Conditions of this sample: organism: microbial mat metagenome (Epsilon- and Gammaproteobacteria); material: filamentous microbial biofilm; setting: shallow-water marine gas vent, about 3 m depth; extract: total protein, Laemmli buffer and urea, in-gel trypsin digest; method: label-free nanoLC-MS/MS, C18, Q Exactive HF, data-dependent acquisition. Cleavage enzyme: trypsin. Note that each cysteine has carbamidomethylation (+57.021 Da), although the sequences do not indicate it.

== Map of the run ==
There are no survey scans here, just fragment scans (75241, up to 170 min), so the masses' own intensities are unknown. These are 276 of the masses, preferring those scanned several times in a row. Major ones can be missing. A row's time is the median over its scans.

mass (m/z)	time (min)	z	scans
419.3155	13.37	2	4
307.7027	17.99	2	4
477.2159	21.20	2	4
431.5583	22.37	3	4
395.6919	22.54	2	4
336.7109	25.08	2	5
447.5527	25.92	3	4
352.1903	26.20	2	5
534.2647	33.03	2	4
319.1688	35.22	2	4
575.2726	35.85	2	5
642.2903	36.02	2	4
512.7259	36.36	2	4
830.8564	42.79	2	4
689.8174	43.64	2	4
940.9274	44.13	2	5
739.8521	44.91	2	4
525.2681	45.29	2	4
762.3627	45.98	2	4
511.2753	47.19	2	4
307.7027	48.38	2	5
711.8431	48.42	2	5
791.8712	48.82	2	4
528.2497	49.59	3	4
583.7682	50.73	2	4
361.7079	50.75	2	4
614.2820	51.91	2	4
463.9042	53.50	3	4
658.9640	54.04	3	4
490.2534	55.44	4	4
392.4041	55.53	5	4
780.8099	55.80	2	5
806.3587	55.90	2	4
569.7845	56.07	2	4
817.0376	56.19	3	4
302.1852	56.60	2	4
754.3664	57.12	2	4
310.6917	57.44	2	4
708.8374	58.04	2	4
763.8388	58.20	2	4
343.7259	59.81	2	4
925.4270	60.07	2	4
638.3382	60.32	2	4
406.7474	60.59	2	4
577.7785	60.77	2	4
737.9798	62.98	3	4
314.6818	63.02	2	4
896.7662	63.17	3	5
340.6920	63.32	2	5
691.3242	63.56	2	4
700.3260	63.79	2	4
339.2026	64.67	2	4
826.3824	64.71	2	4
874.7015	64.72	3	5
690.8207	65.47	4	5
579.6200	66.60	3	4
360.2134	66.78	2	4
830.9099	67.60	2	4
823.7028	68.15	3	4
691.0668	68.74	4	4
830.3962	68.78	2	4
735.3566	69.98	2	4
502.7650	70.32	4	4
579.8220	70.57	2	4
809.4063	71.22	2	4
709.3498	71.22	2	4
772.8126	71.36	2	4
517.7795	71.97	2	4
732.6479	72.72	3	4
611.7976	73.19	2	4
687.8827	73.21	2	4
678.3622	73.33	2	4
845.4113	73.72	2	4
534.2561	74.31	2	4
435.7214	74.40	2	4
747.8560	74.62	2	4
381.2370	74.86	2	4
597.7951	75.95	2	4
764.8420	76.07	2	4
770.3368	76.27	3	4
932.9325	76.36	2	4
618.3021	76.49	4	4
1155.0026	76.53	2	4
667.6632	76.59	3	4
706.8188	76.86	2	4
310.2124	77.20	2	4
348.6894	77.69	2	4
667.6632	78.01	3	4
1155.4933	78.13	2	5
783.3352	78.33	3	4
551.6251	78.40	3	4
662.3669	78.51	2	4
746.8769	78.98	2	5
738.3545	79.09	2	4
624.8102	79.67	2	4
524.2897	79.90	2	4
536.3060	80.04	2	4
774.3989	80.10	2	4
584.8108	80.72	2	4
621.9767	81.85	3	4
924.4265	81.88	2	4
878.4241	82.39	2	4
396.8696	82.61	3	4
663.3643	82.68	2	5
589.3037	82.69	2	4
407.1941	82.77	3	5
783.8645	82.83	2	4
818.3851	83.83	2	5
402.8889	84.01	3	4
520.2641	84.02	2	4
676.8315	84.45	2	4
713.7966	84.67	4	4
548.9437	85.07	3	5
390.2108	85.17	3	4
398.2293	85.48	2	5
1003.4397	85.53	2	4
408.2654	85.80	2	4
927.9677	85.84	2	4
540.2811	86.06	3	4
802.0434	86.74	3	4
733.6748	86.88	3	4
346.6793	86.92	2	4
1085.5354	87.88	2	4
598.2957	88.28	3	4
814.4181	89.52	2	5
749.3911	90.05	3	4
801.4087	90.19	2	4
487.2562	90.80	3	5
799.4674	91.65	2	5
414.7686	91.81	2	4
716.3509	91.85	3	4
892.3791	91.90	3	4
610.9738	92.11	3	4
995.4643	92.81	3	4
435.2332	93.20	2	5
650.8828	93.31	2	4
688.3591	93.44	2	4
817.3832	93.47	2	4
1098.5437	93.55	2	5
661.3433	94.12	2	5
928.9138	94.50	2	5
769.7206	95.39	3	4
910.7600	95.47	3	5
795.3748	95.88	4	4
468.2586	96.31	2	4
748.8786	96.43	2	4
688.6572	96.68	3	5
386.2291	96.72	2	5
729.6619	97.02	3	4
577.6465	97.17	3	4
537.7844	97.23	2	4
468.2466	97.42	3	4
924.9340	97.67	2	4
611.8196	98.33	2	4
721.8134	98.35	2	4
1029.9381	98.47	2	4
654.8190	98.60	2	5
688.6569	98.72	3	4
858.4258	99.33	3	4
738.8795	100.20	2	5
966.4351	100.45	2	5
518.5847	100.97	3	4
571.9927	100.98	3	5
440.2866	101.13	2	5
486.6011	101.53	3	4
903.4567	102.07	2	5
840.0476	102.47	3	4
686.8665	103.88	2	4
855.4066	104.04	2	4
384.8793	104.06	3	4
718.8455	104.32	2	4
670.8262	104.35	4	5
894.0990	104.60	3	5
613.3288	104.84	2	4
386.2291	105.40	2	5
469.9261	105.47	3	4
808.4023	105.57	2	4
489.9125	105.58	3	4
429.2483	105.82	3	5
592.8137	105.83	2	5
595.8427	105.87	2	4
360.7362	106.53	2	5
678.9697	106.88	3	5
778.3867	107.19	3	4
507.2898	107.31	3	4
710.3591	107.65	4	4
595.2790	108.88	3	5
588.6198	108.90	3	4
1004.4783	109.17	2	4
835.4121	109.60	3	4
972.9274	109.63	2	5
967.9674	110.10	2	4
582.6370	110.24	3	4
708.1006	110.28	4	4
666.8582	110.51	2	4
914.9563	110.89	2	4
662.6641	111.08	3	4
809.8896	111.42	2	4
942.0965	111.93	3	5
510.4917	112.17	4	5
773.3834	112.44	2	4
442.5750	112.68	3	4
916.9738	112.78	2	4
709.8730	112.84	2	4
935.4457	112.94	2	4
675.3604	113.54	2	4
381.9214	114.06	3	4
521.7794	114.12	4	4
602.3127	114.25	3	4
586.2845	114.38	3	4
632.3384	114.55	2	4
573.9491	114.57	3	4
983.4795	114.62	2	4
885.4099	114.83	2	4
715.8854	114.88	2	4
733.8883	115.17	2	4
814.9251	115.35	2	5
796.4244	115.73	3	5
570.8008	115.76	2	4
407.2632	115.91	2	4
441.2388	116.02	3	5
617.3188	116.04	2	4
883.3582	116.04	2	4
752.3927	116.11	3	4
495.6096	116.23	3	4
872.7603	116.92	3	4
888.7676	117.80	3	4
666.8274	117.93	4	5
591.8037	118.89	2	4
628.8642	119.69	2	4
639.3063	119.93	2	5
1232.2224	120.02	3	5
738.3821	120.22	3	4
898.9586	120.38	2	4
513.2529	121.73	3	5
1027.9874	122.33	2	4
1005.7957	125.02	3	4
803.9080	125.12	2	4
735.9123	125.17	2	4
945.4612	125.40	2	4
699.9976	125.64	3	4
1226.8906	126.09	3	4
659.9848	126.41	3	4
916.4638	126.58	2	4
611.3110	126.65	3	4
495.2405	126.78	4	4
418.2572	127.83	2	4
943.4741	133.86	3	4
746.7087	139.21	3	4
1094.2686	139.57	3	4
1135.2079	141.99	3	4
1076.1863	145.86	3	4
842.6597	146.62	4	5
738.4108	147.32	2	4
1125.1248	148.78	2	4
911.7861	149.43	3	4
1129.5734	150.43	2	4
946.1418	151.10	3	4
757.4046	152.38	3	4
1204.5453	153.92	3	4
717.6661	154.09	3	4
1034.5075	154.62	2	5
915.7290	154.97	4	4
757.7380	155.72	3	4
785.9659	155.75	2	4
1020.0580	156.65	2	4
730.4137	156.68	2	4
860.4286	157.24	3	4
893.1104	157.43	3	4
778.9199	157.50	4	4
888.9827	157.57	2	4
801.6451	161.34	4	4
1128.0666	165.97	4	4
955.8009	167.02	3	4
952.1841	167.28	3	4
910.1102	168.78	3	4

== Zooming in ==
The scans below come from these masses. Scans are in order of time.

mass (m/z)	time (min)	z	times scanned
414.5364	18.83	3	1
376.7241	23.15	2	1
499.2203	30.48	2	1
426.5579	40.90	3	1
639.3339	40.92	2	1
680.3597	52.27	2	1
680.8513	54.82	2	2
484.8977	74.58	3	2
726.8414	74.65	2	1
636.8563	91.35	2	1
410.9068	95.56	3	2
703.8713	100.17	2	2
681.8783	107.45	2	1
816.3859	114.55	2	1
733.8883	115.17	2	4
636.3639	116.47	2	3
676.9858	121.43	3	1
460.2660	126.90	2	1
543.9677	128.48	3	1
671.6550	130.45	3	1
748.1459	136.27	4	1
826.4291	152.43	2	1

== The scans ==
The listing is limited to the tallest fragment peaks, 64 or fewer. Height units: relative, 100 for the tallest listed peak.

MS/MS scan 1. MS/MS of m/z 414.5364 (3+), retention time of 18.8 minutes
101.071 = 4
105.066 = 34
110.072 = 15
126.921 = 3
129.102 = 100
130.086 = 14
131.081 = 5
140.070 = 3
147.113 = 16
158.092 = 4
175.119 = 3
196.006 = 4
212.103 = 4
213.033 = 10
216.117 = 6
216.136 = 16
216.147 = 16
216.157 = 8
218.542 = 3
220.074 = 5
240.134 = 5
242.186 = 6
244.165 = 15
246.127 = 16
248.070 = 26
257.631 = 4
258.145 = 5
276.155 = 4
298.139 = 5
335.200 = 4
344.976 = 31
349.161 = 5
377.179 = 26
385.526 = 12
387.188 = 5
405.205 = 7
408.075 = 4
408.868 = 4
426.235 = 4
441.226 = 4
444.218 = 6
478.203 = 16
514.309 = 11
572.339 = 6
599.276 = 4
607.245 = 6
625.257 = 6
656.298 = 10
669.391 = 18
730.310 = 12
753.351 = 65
Candidate: SCIKPGGHEEK
Match probability: 99%
Identified fragments:
* 147.113 = y1
* 276.155 = y2
* 599.276 = y5
* 656.298 = y6
* 753.351 = y7
* 377.179 = y7²⁺
* 441.226 = y8²⁺
* 385.526 = y10³⁺
* 248.070 = b2
* 129.102 = y1-H2O
* 130.086 = y1-NH3
* 258.145 = y2-H2O
* 387.188 = y3-H2O
* 220.074 = a2
* 212.103 = int(PGG)
* 349.161 = int(PGGH)
* 478.203 = int(PGGHE)
* 607.245 = int(PGGHEE)
* 110.072 = imm(H)

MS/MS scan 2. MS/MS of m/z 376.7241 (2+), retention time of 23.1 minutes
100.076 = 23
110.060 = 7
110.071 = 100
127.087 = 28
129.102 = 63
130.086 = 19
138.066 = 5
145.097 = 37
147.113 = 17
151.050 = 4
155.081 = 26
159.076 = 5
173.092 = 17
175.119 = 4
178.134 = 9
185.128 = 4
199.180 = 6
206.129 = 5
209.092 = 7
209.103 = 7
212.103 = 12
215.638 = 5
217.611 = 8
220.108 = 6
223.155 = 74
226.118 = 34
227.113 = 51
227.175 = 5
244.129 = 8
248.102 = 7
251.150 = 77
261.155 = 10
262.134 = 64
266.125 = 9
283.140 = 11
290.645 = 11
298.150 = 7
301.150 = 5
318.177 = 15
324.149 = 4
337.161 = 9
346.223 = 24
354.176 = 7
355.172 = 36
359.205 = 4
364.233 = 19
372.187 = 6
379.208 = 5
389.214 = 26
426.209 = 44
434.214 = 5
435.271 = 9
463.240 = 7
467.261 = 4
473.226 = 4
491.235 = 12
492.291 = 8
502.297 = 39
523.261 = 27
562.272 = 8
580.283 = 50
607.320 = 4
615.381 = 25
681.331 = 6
Candidate: HLIAGNK
Match probability: 99%
Identified fragments:
* 147.113 = y1
* 261.155 = y2
* 318.177 = y3
* 389.214 = y4
* 502.297 = y5
* 615.381 = y6
* 251.150 = b2
* 364.233 = b3
* 435.271 = b4
* 492.291 = b5
* 129.102 = y1-H2O
* 130.086 = y1-NH3
* 244.129 = y2-NH3
* 301.150 = y3-NH3
* 372.187 = y4-NH3
* 346.223 = b3-H2O
* 223.155 = a2
* 110.071 = imm(H)

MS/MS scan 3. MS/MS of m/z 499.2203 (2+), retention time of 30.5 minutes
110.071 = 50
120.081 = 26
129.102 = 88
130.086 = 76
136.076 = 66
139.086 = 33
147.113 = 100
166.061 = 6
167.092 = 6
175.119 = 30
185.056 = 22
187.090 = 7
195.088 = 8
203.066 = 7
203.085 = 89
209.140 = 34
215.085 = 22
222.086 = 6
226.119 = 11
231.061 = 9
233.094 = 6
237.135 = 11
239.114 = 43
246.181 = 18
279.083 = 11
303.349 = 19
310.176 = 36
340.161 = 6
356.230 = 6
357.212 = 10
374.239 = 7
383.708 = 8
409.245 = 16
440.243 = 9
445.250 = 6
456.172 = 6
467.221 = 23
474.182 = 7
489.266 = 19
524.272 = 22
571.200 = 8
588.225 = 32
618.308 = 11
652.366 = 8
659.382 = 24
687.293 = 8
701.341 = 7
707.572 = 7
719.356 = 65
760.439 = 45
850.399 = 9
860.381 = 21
Candidate: M[+15.9949]MTEDQVK
Match probability: 90%
Other contenders: MM[+15.9949]TEDQVK (confidence 10%)
Same sequence; the site is what is uncertain.
Identified fragments, assuming the first:
* 147.113 = y1
* 246.181 = y2
* 374.239 = y3
* 489.266 = y4
* 618.308 = y5
* 719.356 = y6
* 850.399 = y7
* 279.083 = b2
* 129.102 = y1-H2O
* 130.086 = y1-NH3
* 356.230 = y3-H2O
* 357.212 = y3-NH3
* 701.341 = y6-H2O
* 215.085 = b2-CH4SO
* 467.221 = parent-CH4SO²⁺
* 474.182 = int(TEDQ)

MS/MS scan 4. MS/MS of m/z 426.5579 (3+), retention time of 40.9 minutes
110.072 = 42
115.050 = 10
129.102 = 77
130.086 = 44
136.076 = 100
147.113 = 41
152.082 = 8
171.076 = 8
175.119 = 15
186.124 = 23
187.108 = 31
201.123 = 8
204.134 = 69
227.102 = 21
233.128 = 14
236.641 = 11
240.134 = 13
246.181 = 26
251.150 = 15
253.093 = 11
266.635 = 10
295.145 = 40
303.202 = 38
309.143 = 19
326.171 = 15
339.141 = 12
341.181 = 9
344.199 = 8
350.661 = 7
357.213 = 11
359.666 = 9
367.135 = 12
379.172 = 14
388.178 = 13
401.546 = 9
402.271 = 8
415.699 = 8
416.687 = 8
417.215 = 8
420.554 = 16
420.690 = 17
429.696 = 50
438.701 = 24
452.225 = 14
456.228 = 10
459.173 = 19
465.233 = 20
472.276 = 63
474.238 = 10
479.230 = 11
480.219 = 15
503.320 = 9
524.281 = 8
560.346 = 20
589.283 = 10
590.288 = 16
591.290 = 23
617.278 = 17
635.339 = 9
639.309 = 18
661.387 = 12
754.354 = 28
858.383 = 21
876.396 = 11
Candidate: GGDHLHTGTVVGK
Match probability: 99%
Identified fragments:
* 147.113 = y1
* 204.134 = y2
* 303.202 = y3
* 402.271 = y4
* 503.320 = y5
* 661.387 = y7
* 115.050 = b2
* 367.135 = b4
* 480.219 = b5
* 617.278 = b6
* 309.143 = b6²⁺
* 359.666 = b7²⁺
* 388.178 = b8²⁺
* 876.396 = b9
* 438.701 = b9²⁺
* 129.102 = y1-H2O
* 130.086 = y1-NH3
* 186.124 = y2-H2O
* 187.108 = y2-NH3
* 350.661 = b7-H2O²⁺
* 379.172 = b8-H2O²⁺
* 858.383 = b9-H2O
* 429.696 = b9-H2O²⁺
* 479.230 = b10-H2O²⁺
* 339.141 = a4
* 452.225 = a5
* 589.283 = a6
* 420.554 = parent-H2O³⁺
* 201.123 = int(TV)
* 251.150 = int(HL)
* 253.093 = int(DH)
* 357.213 = int(GTVV)
* 110.072 = imm(H)

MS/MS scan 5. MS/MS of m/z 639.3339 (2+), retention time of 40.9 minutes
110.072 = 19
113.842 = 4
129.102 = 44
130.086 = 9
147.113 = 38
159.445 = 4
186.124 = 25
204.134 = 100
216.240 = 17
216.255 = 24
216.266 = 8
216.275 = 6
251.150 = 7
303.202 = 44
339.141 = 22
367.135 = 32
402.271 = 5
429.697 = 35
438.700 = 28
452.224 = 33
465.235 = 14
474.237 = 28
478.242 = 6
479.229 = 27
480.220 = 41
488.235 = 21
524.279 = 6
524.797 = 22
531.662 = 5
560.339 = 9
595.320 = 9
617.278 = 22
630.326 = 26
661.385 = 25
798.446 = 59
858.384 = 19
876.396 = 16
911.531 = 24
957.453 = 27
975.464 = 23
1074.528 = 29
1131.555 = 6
Same neutral mass as scan 4, at another charge and at about the same time. Shared peaks include scan 4's b6, b9, b9²⁺, y1, y2, y3, y4 and y7.
Candidate: GGDHLHTGTVVGK
Match probability: 99%
Identified fragments:
* 147.113 = y1
* 204.134 = y2
* 303.202 = y3
* 402.271 = y4
* 560.339 = y6
* 661.385 = y7
* 798.446 = y8
* 911.531 = y9
* 524.797 = y10²⁺
* 367.135 = b4
* 480.220 = b5
* 617.278 = b6
* 876.396 = b9
* 438.700 = b9²⁺
* 975.464 = b10
* 488.235 = b10²⁺
* 1074.528 = b11
* 1131.555 = b12
* 129.102 = y1-H2O
* 130.086 = y1-NH3
* 186.124 = y2-H2O
* 858.384 = b9-H2O
* 429.697 = b9-H2O²⁺
* 957.453 = b10-H2O
* 479.229 = b10-H2O²⁺
* 339.141 = a4
* 452.224 = a5
* 630.326 = parent-H2O²⁺
* 251.150 = int(HL)
* 110.072 = imm(H)

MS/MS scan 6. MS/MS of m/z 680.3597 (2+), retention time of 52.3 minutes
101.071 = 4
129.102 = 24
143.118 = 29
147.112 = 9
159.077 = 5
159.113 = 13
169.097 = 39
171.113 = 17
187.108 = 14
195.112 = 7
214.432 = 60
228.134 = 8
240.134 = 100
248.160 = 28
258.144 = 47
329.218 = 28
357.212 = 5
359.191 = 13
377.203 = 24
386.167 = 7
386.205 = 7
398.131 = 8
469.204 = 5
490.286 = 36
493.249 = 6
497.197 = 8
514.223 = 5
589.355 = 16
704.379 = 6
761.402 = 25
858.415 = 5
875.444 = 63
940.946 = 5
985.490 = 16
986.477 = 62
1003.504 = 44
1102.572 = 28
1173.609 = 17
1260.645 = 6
Candidate: VSAVQNGDVIETK
Match probability: 99%
Identified fragments:
* 147.112 = y1
* 248.160 = y2
* 377.203 = y3
* 490.286 = y4
* 589.355 = y5
* 704.379 = y6
* 761.402 = y7
* 875.444 = y8
* 1003.504 = y9
* 1102.572 = y10
* 1173.609 = y11
* 1260.645 = y12
* 187.108 = b2
* 258.144 = b3
* 357.212 = b4
* 129.102 = y1-H2O
* 359.191 = y3-H2O
* 858.415 = y8-NH3
* 985.490 = y9-H2O
* 986.477 = y9-NH3
* 493.249 = y9-H2O²⁺
* 169.097 = b2-H2O
* 240.134 = b3-H2O
* 159.113 = a2
* 329.218 = a4
* 143.118 = int(AV-CO)
* 159.077 = int(SA)
* 171.113 = int(AV)
* 228.134 = int(VQ)
* 386.167 = int(NGDV)
* 386.205 = int(SAVQ)
* 101.071 = imm(Q)

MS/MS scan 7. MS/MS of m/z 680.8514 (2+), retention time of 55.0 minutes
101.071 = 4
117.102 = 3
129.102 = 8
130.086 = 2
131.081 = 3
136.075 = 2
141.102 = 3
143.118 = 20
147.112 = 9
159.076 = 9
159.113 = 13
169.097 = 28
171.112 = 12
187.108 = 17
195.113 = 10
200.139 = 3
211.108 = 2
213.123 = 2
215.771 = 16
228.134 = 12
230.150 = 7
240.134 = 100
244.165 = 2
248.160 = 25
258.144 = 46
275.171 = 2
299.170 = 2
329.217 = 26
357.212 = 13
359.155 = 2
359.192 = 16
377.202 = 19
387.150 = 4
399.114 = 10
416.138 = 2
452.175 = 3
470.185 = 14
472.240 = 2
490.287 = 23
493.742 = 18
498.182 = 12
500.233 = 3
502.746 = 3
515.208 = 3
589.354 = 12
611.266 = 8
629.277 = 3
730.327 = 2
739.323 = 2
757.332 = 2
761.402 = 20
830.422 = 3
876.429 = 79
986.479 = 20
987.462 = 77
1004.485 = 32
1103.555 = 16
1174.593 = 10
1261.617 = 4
Compared with scan 6, this peptide measures about 0.98 Da heavier. Recurring here: that scan's b3, b4, y1, y2, y3, y4, y5 and y7. Moved by the same mass: that scan's y8 to 876.429, y9 to 1004.485, y10 to 1103.555, y11 to 1174.593, y12 to 1261.617.
Candidate: VSAVQN[+0.9840]GDVIETK
Match probability: 99%
Identified fragments:
* 147.112 = y1
* 248.160 = y2
* 377.202 = y3
* 490.287 = y4
* 589.354 = y5
* 761.402 = y7
* 876.429 = y8
* 1004.485 = y9
* 502.746 = y9²⁺
* 1103.555 = y10
* 1174.593 = y11
* 1261.617 = y12
* 187.108 = b2
* 258.144 = b3
* 357.212 = b4
* 129.102 = y1-H2O
* 130.086 = y1-NH3
* 359.192 = y3-H2O
* 986.479 = y9-H2O
* 987.462 = y9-NH3
* 493.742 = y9-H2O²⁺
* 169.097 = b2-H2O
* 240.134 = b3-H2O
* 159.113 = a2
* 230.150 = a3
* 329.217 = a4
* 131.081 = int(SA-CO)
* 143.118 = int(AV-CO)
* 159.076 = int(SA)
* 171.112 = int(AV)
* 200.139 = int(VQ-CO)
* 228.134 = int(VQ)
* 299.170 = int(AVQ)
* 387.150 = int(N[+0.9840]GDV)
* 416.138 = int(QN[+0.9840]GD)
* 101.071 = imm(Q)

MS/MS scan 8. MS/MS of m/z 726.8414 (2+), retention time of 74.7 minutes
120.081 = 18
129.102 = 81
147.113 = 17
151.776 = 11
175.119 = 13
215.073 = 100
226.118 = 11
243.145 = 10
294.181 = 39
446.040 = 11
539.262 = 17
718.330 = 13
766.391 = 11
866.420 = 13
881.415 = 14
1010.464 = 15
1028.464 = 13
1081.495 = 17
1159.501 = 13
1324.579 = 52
Candidate: KNEAEDVQNMFK
Match probability: 99%
Identified fragments:
* 147.113 = y1
* 294.181 = y2
* 539.262 = y4
* 766.391 = y6
* 881.415 = y7
* 1010.464 = y8
* 1081.495 = y9
* 1324.579 = y11
* 243.145 = b2
* 1028.464 = b9
* 1159.501 = b10
* 129.102 = y1-H2O
* 226.118 = b2-NH3
* 718.330 = parent-NH3²⁺
* 120.081 = imm(F)

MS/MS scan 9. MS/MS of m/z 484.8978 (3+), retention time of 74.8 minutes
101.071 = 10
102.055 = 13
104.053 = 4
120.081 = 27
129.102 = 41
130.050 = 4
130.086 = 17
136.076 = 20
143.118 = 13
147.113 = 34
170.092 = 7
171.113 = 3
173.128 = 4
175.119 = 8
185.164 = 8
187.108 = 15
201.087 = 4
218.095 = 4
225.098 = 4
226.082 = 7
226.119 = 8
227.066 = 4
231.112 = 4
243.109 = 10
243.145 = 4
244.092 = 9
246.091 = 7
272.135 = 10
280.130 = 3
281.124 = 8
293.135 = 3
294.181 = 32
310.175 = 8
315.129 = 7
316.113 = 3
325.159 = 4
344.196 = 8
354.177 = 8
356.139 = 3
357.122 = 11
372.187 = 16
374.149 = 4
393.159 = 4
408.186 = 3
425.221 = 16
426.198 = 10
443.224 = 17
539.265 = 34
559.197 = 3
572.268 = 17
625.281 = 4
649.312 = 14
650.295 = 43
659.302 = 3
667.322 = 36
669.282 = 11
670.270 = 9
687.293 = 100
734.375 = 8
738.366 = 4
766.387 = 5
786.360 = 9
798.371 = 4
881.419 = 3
Same neutral mass as scan 8, at another charge and at about the same time. Recurring here: scan 8's b2, y1, y2, y4, y6 and y7.
Candidate: KNEAEDVQNMFK
Match probability: 99%
Identified fragments:
* 147.113 = y1
* 294.181 = y2
* 425.221 = y3
* 539.265 = y4
* 667.322 = y5
* 766.387 = y6
* 881.419 = y7
* 243.145 = b2
* 372.187 = b3
* 443.224 = b4
* 572.268 = b5
* 687.293 = b6
* 786.360 = b7
* 129.102 = y1-H2O
* 130.086 = y1-NH3
* 650.295 = y5-NH3
* 226.119 = b2-NH3
* 354.177 = b3-H2O
* 426.198 = b4-NH3
* 669.282 = b6-H2O
* 670.270 = b6-NH3
* 344.196 = a3
* 659.302 = a6
* 201.087 = int(EA)
* 218.095 = int(NM-CO)
* 226.082 = int(NE-H2O)
* 243.109 = int(QN)
* 244.092 = int(NE)
* 246.091 = int(NM)
* 315.129 = int(NEA)
* 316.113 = int(AED)
* 374.149 = int(QNM)
* 393.159 = int(NMF)
* 101.071 = imm(Q)
* 102.055 = imm(E)
* 104.053 = imm(M)
* 120.081 = imm(F)

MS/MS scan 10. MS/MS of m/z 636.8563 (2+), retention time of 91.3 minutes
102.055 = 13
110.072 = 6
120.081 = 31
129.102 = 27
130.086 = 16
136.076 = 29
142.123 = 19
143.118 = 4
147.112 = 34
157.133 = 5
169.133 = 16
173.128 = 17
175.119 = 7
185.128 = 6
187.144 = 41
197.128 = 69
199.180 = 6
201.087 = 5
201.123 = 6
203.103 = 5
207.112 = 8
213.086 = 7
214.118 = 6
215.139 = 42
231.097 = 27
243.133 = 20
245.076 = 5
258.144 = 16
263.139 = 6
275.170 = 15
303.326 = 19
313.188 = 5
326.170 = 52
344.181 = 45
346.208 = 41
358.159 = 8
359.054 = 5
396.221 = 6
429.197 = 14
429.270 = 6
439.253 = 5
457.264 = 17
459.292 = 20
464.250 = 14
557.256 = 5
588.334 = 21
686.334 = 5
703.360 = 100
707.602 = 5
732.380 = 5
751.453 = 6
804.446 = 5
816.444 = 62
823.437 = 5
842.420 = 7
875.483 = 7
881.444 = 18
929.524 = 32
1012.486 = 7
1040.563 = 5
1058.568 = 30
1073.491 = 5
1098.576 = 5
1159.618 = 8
Candidate: LTELLN[+0.9840]EIAQK
Match probability: 99%
Identified fragments:
* 147.112 = y1
* 275.170 = y2
* 346.208 = y3
* 459.292 = y4
* 588.334 = y5
* 703.360 = y6
* 816.444 = y7
* 929.524 = y8
* 1058.568 = y9
* 1159.618 = y10
* 215.139 = b2
* 344.181 = b3
* 457.264 = b4
* 129.102 = y1-H2O
* 130.086 = y1-NH3
* 258.144 = y2-NH3
* 686.334 = y6-NH3
* 1040.563 = y9-H2O
* 197.128 = b2-H2O
* 326.170 = b3-H2O
* 439.253 = b4-H2O
* 187.144 = a2
* 429.270 = a4
* 157.133 = int(IA-CO)
* 185.128 = int(IA)
* 203.103 = int(TE-CO)
* 213.086 = int(TE-H2O)
* 231.097 = int(TE)
* 243.133 = int(EL)
* 245.076 = int(N[+0.9840]E)
* 313.188 = int(IAQ)
* 358.159 = int(LN[+0.9840]E)
* 429.197 = int(N[+0.9840]EIA)
* 102.055 = imm(E)

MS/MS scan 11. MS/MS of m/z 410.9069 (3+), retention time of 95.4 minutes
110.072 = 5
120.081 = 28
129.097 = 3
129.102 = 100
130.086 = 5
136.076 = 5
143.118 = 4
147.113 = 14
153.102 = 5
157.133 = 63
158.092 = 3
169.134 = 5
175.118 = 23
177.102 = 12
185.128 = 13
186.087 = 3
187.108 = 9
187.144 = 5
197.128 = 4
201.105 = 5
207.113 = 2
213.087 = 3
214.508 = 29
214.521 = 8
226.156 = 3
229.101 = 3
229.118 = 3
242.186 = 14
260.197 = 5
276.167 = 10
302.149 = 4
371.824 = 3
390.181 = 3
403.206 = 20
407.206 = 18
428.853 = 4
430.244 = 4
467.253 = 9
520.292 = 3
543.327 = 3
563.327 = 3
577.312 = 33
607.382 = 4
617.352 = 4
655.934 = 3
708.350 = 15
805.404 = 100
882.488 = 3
Candidate: AILKPMGLMTR
Match probability: 99%
Identified fragments:
* 175.118 = y1
* 276.167 = y2
* 407.206 = y3
* 520.292 = y4
* 577.312 = y5
* 708.350 = y6
* 805.404 = y7
* 403.206 = y7²⁺
* 467.253 = y8²⁺
* 185.128 = b2
* 158.092 = y1-NH3
* 390.181 = y3-NH3
* 157.133 = a2
* 201.105 = int(PM-CO)
* 226.156 = int(KP)
* 229.101 = int(PM)
* 242.186 = int(LK)

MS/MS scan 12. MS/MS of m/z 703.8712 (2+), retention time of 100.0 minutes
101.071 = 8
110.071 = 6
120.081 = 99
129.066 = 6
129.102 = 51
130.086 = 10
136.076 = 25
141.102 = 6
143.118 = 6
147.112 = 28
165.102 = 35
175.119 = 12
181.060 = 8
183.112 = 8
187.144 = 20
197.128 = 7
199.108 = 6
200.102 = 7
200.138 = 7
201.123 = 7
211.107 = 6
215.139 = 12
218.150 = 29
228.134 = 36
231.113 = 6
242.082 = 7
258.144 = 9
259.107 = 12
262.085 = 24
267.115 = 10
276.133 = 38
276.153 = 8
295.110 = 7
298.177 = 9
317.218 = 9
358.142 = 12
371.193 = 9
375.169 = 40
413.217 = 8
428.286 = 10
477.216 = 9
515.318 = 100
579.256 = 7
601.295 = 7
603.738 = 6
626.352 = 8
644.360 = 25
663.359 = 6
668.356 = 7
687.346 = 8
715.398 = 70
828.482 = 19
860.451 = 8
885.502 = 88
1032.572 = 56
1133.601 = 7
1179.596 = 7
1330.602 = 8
Candidate: LNM[+15.9949]FGLAEPTVAK
Match probability: 99%
Identified fragments:
* 147.112 = y1
* 218.150 = y2
* 317.218 = y3
* 515.318 = y5
* 644.360 = y6
* 715.398 = y7
* 828.482 = y8
* 885.502 = y9
* 1032.572 = y10
* 1179.596 = y11
* 228.134 = b2
* 375.169 = b3
* 579.256 = b5
* 129.102 = y1-H2O
* 130.086 = y1-NH3
* 201.123 = y2-NH3
* 626.352 = y6-H2O
* 211.107 = b2-NH3
* 358.142 = b3-NH3
* 200.138 = a2
* 199.108 = int(PT)
* 262.085 = int(NM[+15.9949])
* 267.115 = int(M[+15.9949]F-CO)
* 295.110 = int(M[+15.9949]F)
* 298.177 = int(PTV)
* 371.193 = int(GLAE)
* 120.081 = imm(F)

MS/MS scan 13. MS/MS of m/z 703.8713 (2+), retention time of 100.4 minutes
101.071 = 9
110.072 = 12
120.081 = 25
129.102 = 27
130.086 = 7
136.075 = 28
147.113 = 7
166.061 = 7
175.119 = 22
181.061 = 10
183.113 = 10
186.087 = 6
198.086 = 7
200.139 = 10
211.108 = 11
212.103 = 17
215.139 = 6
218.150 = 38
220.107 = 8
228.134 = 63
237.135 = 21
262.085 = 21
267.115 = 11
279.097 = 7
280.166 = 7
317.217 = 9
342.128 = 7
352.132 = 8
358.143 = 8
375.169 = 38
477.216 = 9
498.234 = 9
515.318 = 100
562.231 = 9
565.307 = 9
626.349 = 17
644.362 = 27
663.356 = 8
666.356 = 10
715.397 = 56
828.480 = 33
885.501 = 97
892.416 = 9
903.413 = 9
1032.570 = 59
Same precursor as scan 12 and at about the same time. The peaks in common include that scan's y2, y3, y5, y6, y7, y8, y9 and y10.
Candidate: LNM[+15.9949]FGLAEPTVAK
Match probability: 99%
Identified fragments:
* 147.113 = y1
* 218.150 = y2
* 317.217 = y3
* 515.318 = y5
* 644.362 = y6
* 715.397 = y7
* 828.480 = y8
* 885.501 = y9
* 1032.570 = y10
* 228.134 = b2
* 375.169 = b3
* 892.416 = b8
* 129.102 = y1-H2O
* 130.086 = y1-NH3
* 626.349 = y6-H2O
* 211.108 = b2-NH3
* 358.143 = b3-NH3
* 562.231 = b5-NH3
* 200.139 = a2
* 262.085 = int(NM[+15.9949])
* 352.132 = int(M[+15.9949]FG)
* 120.081 = imm(F)

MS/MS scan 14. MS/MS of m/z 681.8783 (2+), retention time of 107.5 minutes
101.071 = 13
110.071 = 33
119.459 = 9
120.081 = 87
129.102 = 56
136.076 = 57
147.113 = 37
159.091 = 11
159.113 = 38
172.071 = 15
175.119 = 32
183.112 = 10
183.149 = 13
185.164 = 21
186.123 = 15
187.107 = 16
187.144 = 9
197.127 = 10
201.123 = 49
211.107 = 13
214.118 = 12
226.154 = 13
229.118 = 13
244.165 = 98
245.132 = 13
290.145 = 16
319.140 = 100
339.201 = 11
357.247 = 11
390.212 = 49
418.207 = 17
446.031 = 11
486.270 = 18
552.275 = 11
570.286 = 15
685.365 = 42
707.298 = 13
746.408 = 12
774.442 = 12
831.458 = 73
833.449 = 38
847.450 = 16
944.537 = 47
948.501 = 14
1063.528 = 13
Candidate: FGNVLGSSGSVIPK with an M+1 precursor
Match probability: 99%
Identified fragments:
* 147.113 = y1
* 244.165 = y2
* 357.247 = y3
* 774.442 = y8
* 831.458 = y9
* 944.537 = y10
* 319.140 = b3
* 418.207 = b4
* 129.102 = y1-H2O
* 226.154 = y2-H2O
* 390.212 = a4
* 120.081 = imm(F)

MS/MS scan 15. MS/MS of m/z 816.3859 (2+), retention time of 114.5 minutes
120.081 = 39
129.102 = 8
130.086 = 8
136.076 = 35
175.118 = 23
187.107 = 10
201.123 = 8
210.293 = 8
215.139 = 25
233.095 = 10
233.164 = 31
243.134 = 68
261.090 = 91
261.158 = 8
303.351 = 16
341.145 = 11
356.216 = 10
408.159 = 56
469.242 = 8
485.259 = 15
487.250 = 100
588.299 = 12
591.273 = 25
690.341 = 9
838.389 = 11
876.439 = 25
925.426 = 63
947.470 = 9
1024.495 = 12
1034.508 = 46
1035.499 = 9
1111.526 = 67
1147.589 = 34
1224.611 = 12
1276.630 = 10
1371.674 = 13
Candidate: MEFISVSSYTPNEK
Match probability: 99%
Identified fragments:
* 487.250 = y4
* 588.299 = y5
* 838.389 = y7
* 925.426 = y8
* 1024.495 = y9
* 1111.526 = y10
* 1224.611 = y11
* 1371.674 = y12
* 261.090 = b2
* 408.159 = b3
* 129.102 = y1-H2O
* 130.086 = y1-NH3
* 469.242 = y4-H2O
* 233.095 = a2
* 187.107 = int(SV)
* 201.123 = int(IS)
* 233.164 = int(FI-CO)
* 261.158 = int(FI)
* 341.145 = int(PNE)
* 120.081 = imm(F)
* 136.076 = imm(Y)

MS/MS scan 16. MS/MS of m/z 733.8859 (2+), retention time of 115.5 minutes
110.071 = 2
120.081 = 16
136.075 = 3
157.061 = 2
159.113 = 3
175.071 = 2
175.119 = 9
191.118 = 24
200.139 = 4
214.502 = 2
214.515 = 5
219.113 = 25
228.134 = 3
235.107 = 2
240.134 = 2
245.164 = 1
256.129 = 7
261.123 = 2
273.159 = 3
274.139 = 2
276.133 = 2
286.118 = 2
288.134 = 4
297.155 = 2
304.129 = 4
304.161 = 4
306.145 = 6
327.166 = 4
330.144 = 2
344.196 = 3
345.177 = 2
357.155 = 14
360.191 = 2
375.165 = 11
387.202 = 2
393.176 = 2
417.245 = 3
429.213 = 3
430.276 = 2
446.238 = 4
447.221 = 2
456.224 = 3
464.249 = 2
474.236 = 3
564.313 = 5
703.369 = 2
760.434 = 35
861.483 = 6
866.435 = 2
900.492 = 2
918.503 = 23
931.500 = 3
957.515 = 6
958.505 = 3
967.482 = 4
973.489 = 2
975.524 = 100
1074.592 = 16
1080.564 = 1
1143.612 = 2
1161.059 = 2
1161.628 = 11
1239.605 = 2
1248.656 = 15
Candidate: AFSSVGGTPVFIER
Match probability: 99%
Identified fragments:
* 175.119 = y1
* 304.161 = y2
* 417.245 = y3
* 564.313 = y4
* 760.434 = y6
* 861.483 = y7
* 918.503 = y8
* 975.524 = y9
* 1074.592 = y10
* 1161.628 = y11
* 1248.656 = y12
* 219.113 = b2
* 306.145 = b3
* 393.176 = b4
* 900.492 = y8-H2O
* 957.515 = y9-H2O
* 958.505 = y9-NH3
* 1143.612 = y11-H2O
* 288.134 = b3-H2O
* 375.165 = b4-H2O
* 474.236 = b5-H2O
* 191.118 = a2
* 157.061 = int(SS-H2O)
* 175.071 = int(SS)
* 235.107 = int(FS)
* 256.129 = int(GTP)
* 274.139 = int(SSV)
* 344.196 = int(PVF)
* 120.081 = imm(F)

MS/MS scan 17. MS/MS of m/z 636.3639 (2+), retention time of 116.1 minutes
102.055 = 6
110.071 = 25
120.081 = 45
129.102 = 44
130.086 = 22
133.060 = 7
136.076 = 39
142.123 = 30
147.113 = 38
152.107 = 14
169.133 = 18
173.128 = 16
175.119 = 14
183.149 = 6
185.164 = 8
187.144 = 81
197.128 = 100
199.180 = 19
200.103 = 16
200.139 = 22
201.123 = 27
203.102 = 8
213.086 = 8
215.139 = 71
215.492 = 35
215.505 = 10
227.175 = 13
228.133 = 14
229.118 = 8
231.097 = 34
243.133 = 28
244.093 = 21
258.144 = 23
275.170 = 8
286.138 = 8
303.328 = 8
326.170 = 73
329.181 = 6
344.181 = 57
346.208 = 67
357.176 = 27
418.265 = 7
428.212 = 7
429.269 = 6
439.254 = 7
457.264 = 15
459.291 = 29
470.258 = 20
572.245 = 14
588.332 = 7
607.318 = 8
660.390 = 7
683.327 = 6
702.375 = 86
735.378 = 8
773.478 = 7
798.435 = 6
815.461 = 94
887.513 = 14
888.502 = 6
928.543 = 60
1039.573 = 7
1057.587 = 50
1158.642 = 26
Compared with scan 10, this peptide measures about 0.98 Da lighter. Shared peaks include that scan's b2, b3, b4, y1, y2, y3, y4 and y5. Shifted by that mass: that scan's y6 to 702.375, y7 to 815.461, y8 to 928.543, y9 to 1057.587, y10 to 1158.642.
Candidate: LTELLNEIAQK
Match probability: 99%
Identified fragments:
* 147.113 = y1
* 275.170 = y2
* 346.208 = y3
* 459.291 = y4
* 588.332 = y5
* 702.375 = y6
* 815.461 = y7
* 928.543 = y8
* 1057.587 = y9
* 1158.642 = y10
* 215.139 = b2
* 344.181 = b3
* 457.264 = b4
* 129.102 = y1-H2O
* 130.086 = y1-NH3
* 258.144 = y2-NH3
* 329.181 = y3-NH3
* 798.435 = y7-NH3
* 1039.573 = y9-H2O
* 197.128 = b2-H2O
* 326.170 = b3-H2O
* 439.254 = b4-H2O
* 187.144 = a2
* 429.269 = a4
* 199.180 = int(LL-CO)
* 200.103 = int(AQ)
* 200.139 = int(LN-CO)
* 203.102 = int(TE-CO)
* 213.086 = int(TE-H2O)
* 227.175 = int(LL)
* 228.133 = int(LN)
* 231.097 = int(TE)
* 243.133 = int(EL)
* 244.093 = int(NE)
* 357.176 = int(LNE)
* 428.212 = int(NEIA)
* 470.258 = int(ELLN)
* 102.055 = imm(E)

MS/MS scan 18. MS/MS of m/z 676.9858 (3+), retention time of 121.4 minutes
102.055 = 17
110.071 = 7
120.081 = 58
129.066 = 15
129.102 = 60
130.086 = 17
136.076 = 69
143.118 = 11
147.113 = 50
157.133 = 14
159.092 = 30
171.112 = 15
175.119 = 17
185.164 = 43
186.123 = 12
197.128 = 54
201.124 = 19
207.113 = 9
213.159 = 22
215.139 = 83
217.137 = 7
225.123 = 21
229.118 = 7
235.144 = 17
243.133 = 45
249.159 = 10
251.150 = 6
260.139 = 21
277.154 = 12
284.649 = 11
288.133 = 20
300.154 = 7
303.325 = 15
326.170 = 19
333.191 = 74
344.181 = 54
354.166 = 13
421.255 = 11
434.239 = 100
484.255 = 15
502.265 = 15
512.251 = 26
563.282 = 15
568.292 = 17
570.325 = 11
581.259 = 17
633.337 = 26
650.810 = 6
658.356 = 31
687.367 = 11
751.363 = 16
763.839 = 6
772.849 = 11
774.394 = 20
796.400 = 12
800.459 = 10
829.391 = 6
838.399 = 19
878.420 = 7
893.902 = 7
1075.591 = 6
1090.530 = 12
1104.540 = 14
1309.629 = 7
Candidate: EIELEDKFM[+15.9949]NMGAQMVK
Match probability: 85%
Other contenders: something else (confidence 15%)
Identified fragments:
* 147.113 = y1
* 633.337 = y6
* 878.420 = y8
* 650.810 = y11²⁺
* 772.849 = y13²⁺
* 829.391 = y14²⁺
* 893.902 = y15²⁺
* 243.133 = b2
* 129.102 = y1-H2O
* 130.086 = y1-NH3
* 763.839 = y13-H2O²⁺
* 225.123 = b2-H2O
* 354.166 = b3-H2O
* 102.055 = a1
* 215.139 = a2
* 344.181 = a3
* 120.081 = imm(F)

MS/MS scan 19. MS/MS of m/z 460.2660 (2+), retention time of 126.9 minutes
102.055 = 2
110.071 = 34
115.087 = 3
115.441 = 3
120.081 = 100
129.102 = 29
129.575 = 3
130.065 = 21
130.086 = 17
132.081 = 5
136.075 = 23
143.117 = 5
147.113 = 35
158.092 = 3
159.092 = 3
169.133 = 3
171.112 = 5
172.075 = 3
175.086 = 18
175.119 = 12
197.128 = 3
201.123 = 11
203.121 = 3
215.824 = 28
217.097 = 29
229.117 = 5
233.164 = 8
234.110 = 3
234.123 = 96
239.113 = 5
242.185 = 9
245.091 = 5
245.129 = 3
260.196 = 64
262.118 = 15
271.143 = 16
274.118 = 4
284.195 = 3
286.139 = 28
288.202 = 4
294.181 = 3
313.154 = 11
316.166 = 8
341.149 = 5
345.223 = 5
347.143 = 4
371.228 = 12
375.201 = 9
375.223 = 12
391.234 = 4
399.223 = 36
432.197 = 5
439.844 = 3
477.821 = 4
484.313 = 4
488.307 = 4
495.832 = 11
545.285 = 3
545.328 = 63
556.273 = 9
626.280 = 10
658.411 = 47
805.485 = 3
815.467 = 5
Candidate: not identified

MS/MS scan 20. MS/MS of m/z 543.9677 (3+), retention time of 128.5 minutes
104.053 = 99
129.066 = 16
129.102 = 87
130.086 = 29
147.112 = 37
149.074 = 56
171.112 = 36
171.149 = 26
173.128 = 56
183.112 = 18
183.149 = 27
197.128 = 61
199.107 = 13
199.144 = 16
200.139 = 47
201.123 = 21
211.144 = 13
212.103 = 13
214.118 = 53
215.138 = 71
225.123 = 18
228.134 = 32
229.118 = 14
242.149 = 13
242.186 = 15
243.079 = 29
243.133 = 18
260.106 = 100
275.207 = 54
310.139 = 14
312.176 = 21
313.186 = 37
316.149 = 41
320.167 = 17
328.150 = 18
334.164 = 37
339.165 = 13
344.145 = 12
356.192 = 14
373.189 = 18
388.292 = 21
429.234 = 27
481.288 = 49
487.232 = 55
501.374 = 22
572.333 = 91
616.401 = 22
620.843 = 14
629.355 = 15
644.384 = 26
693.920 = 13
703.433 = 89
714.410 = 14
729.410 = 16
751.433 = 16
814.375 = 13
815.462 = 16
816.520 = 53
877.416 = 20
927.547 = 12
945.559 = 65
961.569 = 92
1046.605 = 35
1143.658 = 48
Candidate: MQLNPTEISDLIKK
Match probability: 99%
Identified fragments:
* 147.112 = y1
* 275.207 = y2
* 388.292 = y3
* 501.374 = y4
* 616.401 = y5
* 703.433 = y6
* 816.520 = y7
* 945.559 = y8
* 1046.605 = y9
* 1143.658 = y10
* 572.333 = y10²⁺
* 629.355 = y11²⁺
* 260.106 = b2
* 373.189 = b3
* 487.232 = b4
* 814.375 = b7
* 129.102 = y1-H2O
* 130.086 = y1-NH3
* 927.547 = y8-H2O
* 620.843 = y11-NH3²⁺
* 243.079 = b2-NH3
* 171.112 = int(PT-CO)
* 173.128 = int(IS-CO)
* 183.112 = int(IS-H2O)
* 199.107 = int(PT)
* 200.139 = int(LN-CO)
* 201.123 = int(IS)
* 212.103 = int(NP)
* 215.138 = int(EI-CO)
* 225.123 = int(EI-H2O)
* 228.134 = int(LN)
* 229.118 = int(DL)
* 242.149 = int(QL)
* 242.186 = int(IK)
* 243.133 = int(EI)
* 310.139 = int(PTE-H2O)
* 316.149 = int(ISD)
* 328.150 = int(PTE)
* 356.192 = int(QLN)
* 429.234 = int(ISDL)
* 104.053 = imm(M)

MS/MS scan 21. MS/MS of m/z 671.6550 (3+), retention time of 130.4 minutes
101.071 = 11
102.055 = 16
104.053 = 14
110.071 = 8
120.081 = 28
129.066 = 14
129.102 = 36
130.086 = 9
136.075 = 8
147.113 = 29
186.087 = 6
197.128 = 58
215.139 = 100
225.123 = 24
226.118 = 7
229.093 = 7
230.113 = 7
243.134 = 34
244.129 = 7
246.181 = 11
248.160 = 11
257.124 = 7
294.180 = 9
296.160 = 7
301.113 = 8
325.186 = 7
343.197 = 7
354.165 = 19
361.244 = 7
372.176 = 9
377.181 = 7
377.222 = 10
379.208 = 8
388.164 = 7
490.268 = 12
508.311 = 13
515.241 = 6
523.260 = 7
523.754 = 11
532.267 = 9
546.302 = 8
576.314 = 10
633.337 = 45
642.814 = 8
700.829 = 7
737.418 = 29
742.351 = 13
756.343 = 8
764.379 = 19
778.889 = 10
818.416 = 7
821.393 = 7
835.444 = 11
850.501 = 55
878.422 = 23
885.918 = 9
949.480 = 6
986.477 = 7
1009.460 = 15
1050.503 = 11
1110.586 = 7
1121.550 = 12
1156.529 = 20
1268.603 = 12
Against scan 18, this peptide measures about 15.99 Da lighter. The peaks in common include that scan's b2, y1, y6 and y8. Moved by the same mass, divided by the ion's charge: that scan's y11²⁺ to 642.814, y14²⁺ to 821.393, y15²⁺ to 885.918.
Candidate: EIELEDKFMNMGAQMVK
Match probability: 99%
Identified fragments:
* 147.113 = y1
* 246.181 = y2
* 377.222 = y3
* 576.314 = y5
* 633.337 = y6
* 764.379 = y7
* 878.422 = y8
* 1009.460 = y9
* 1156.529 = y10
* 642.814 = y11²⁺
* 821.393 = y14²⁺
* 885.918 = y15²⁺
* 243.134 = b2
* 372.176 = b3
* 129.102 = y1-H2O
* 130.086 = y1-NH3
* 756.343 = y13-NH3²⁺
* 225.123 = b2-H2O
* 354.165 = b3-H2O
* 986.477 = b8-H2O
* 102.055 = a1
* 215.139 = a2
* 129.066 = int(GA)
* 244.129 = int(DK)
* 257.124 = int(GAQ)
* 388.164 = int(MGAQ)
* 101.071 = imm(Q)
* 104.053 = imm(M)
* 120.081 = imm(F)

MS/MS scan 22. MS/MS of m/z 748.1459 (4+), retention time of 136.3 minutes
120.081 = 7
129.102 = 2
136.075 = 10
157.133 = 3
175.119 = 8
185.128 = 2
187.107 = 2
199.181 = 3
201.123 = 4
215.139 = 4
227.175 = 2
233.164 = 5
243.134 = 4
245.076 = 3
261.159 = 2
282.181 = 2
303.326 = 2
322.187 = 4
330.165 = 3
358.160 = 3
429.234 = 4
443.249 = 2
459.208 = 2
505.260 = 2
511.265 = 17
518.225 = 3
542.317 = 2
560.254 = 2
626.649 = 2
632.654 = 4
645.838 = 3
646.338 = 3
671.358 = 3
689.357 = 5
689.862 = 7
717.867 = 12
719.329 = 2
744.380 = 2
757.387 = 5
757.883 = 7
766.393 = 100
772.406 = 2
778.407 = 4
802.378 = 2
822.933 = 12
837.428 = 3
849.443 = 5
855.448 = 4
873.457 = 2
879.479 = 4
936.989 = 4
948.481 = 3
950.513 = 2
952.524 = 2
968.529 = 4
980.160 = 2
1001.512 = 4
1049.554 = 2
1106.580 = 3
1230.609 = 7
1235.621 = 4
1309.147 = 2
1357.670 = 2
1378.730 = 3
Candidate: VSLEIETTIEDILPGSGTSADRPTTTKR with an M+2 precursor
Match probability: 99%
Identified fragments:
* 175.119 = y1
* 645.838 = y12²⁺
* 689.357 = y13²⁺
* 717.867 = y14²⁺
* 766.393 = y15²⁺
* 511.265 = y15³⁺
* 822.933 = y16²⁺
* 879.479 = y17²⁺
* 936.989 = y18²⁺
* 1001.512 = y19²⁺
* 187.107 = b2
* 429.234 = b4
* 542.317 = b5
* 671.358 = b6
* 772.406 = b7
* 873.457 = b8
* 1230.609 = b11
* 757.387 = y15-H2O²⁺
* 757.883 = y15-NH3²⁺
* 282.181 = b3-H2O
* 855.448 = b8-H2O
* 968.529 = b9-H2O
* 199.181 = int(IL-CO)
* 201.123 = int(SL)
* 215.139 = int(TI)
* 227.175 = int(IL)
* 243.134 = int(LE)
* 245.076 = int(ED)
* 330.165 = int(SLE)
* 358.160 = int(IED)
* 443.249 = int(SLEI)
* 459.208 = int(TIED)
* 646.338 = y12²⁺ M+1
* 689.862 = y13²⁺ M+1

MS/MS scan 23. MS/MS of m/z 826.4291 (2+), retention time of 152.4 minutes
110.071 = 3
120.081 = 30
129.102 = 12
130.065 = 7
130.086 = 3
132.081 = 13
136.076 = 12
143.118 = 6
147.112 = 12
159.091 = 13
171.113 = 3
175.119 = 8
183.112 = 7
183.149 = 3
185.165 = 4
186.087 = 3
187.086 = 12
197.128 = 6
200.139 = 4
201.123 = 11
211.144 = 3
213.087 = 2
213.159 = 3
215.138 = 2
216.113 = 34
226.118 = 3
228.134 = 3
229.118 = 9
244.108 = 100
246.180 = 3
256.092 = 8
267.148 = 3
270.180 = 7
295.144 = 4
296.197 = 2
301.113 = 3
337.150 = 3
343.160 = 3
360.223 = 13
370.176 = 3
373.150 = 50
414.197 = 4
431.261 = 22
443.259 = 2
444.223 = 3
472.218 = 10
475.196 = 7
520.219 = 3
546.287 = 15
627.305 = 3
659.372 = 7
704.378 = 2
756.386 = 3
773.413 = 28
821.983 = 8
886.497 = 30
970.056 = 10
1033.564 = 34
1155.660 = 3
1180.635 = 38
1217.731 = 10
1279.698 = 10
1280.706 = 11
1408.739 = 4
Candidate: GWEVFFLNIDANVK
Match probability: 99%
Identified fragments:
* 147.112 = y1
* 246.180 = y2
* 360.223 = y3
* 431.261 = y4
* 546.287 = y5
* 659.372 = y6
* 773.413 = y7
* 886.497 = y8
* 1033.564 = y9
* 1180.635 = y10
* 1279.698 = y11
* 1408.739 = y12
* 244.108 = b2
* 373.150 = b3
* 472.218 = b4
* 129.102 = y1-H2O
* 130.086 = y1-NH3
* 756.386 = y7-NH3
* 216.113 = a2
* 444.223 = a4
* 186.087 = int(AN)
* 200.139 = int(LN-CO)
* 201.123 = int(EV-CO)
* 228.134 = int(LN)
* 229.118 = int(EV)
* 267.148 = int(FF-CO)
* 295.144 = int(FF)
* 301.113 = int(DAN)
* 343.160 = int(NID)
* 414.197 = int(NIDA)
* 120.081 = imm(F)
* 159.091 = imm(W)
* 1280.706 = y11 M+1

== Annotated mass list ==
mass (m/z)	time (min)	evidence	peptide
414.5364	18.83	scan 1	SCIKPGGHEEK
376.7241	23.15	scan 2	HLIAGNK
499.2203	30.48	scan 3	M[+15.9949]MTEDQVK (site uncertain)
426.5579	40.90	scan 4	GGDHLHTGTVVGK
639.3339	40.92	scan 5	GGDHLHTGTVVGK
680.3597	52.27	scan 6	VSAVQNGDVIETK
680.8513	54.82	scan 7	VSAVQN[+0.9840]GDVIETK
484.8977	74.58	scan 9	KNEAEDVQNMFK
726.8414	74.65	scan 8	KNEAEDVQNMFK
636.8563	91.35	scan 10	LTELLN[+0.9840]EIAQK
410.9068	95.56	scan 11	AILKPMGLMTR
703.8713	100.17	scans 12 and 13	LNM[+15.9949]FGLAEPTVAK
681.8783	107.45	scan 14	FGNVLGSSGSVIPK with an M+1 precursor
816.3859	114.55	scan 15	MEFISVSSYTPNEK
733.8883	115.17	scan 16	AFSSVGGTPVFIER
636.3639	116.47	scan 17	LTELLNEIAQK
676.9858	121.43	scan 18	EIELEDKFM[+15.9949]NMGAQMVK
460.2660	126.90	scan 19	unknown
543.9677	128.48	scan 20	MQLNPTEISDLIKK
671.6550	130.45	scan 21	EIELEDKFMNMGAQMVK
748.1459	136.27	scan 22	VSLEIETTIEDILPGSGTSADRPTTTKR with an M+2 precursor
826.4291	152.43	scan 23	GWEVFFLNIDANVK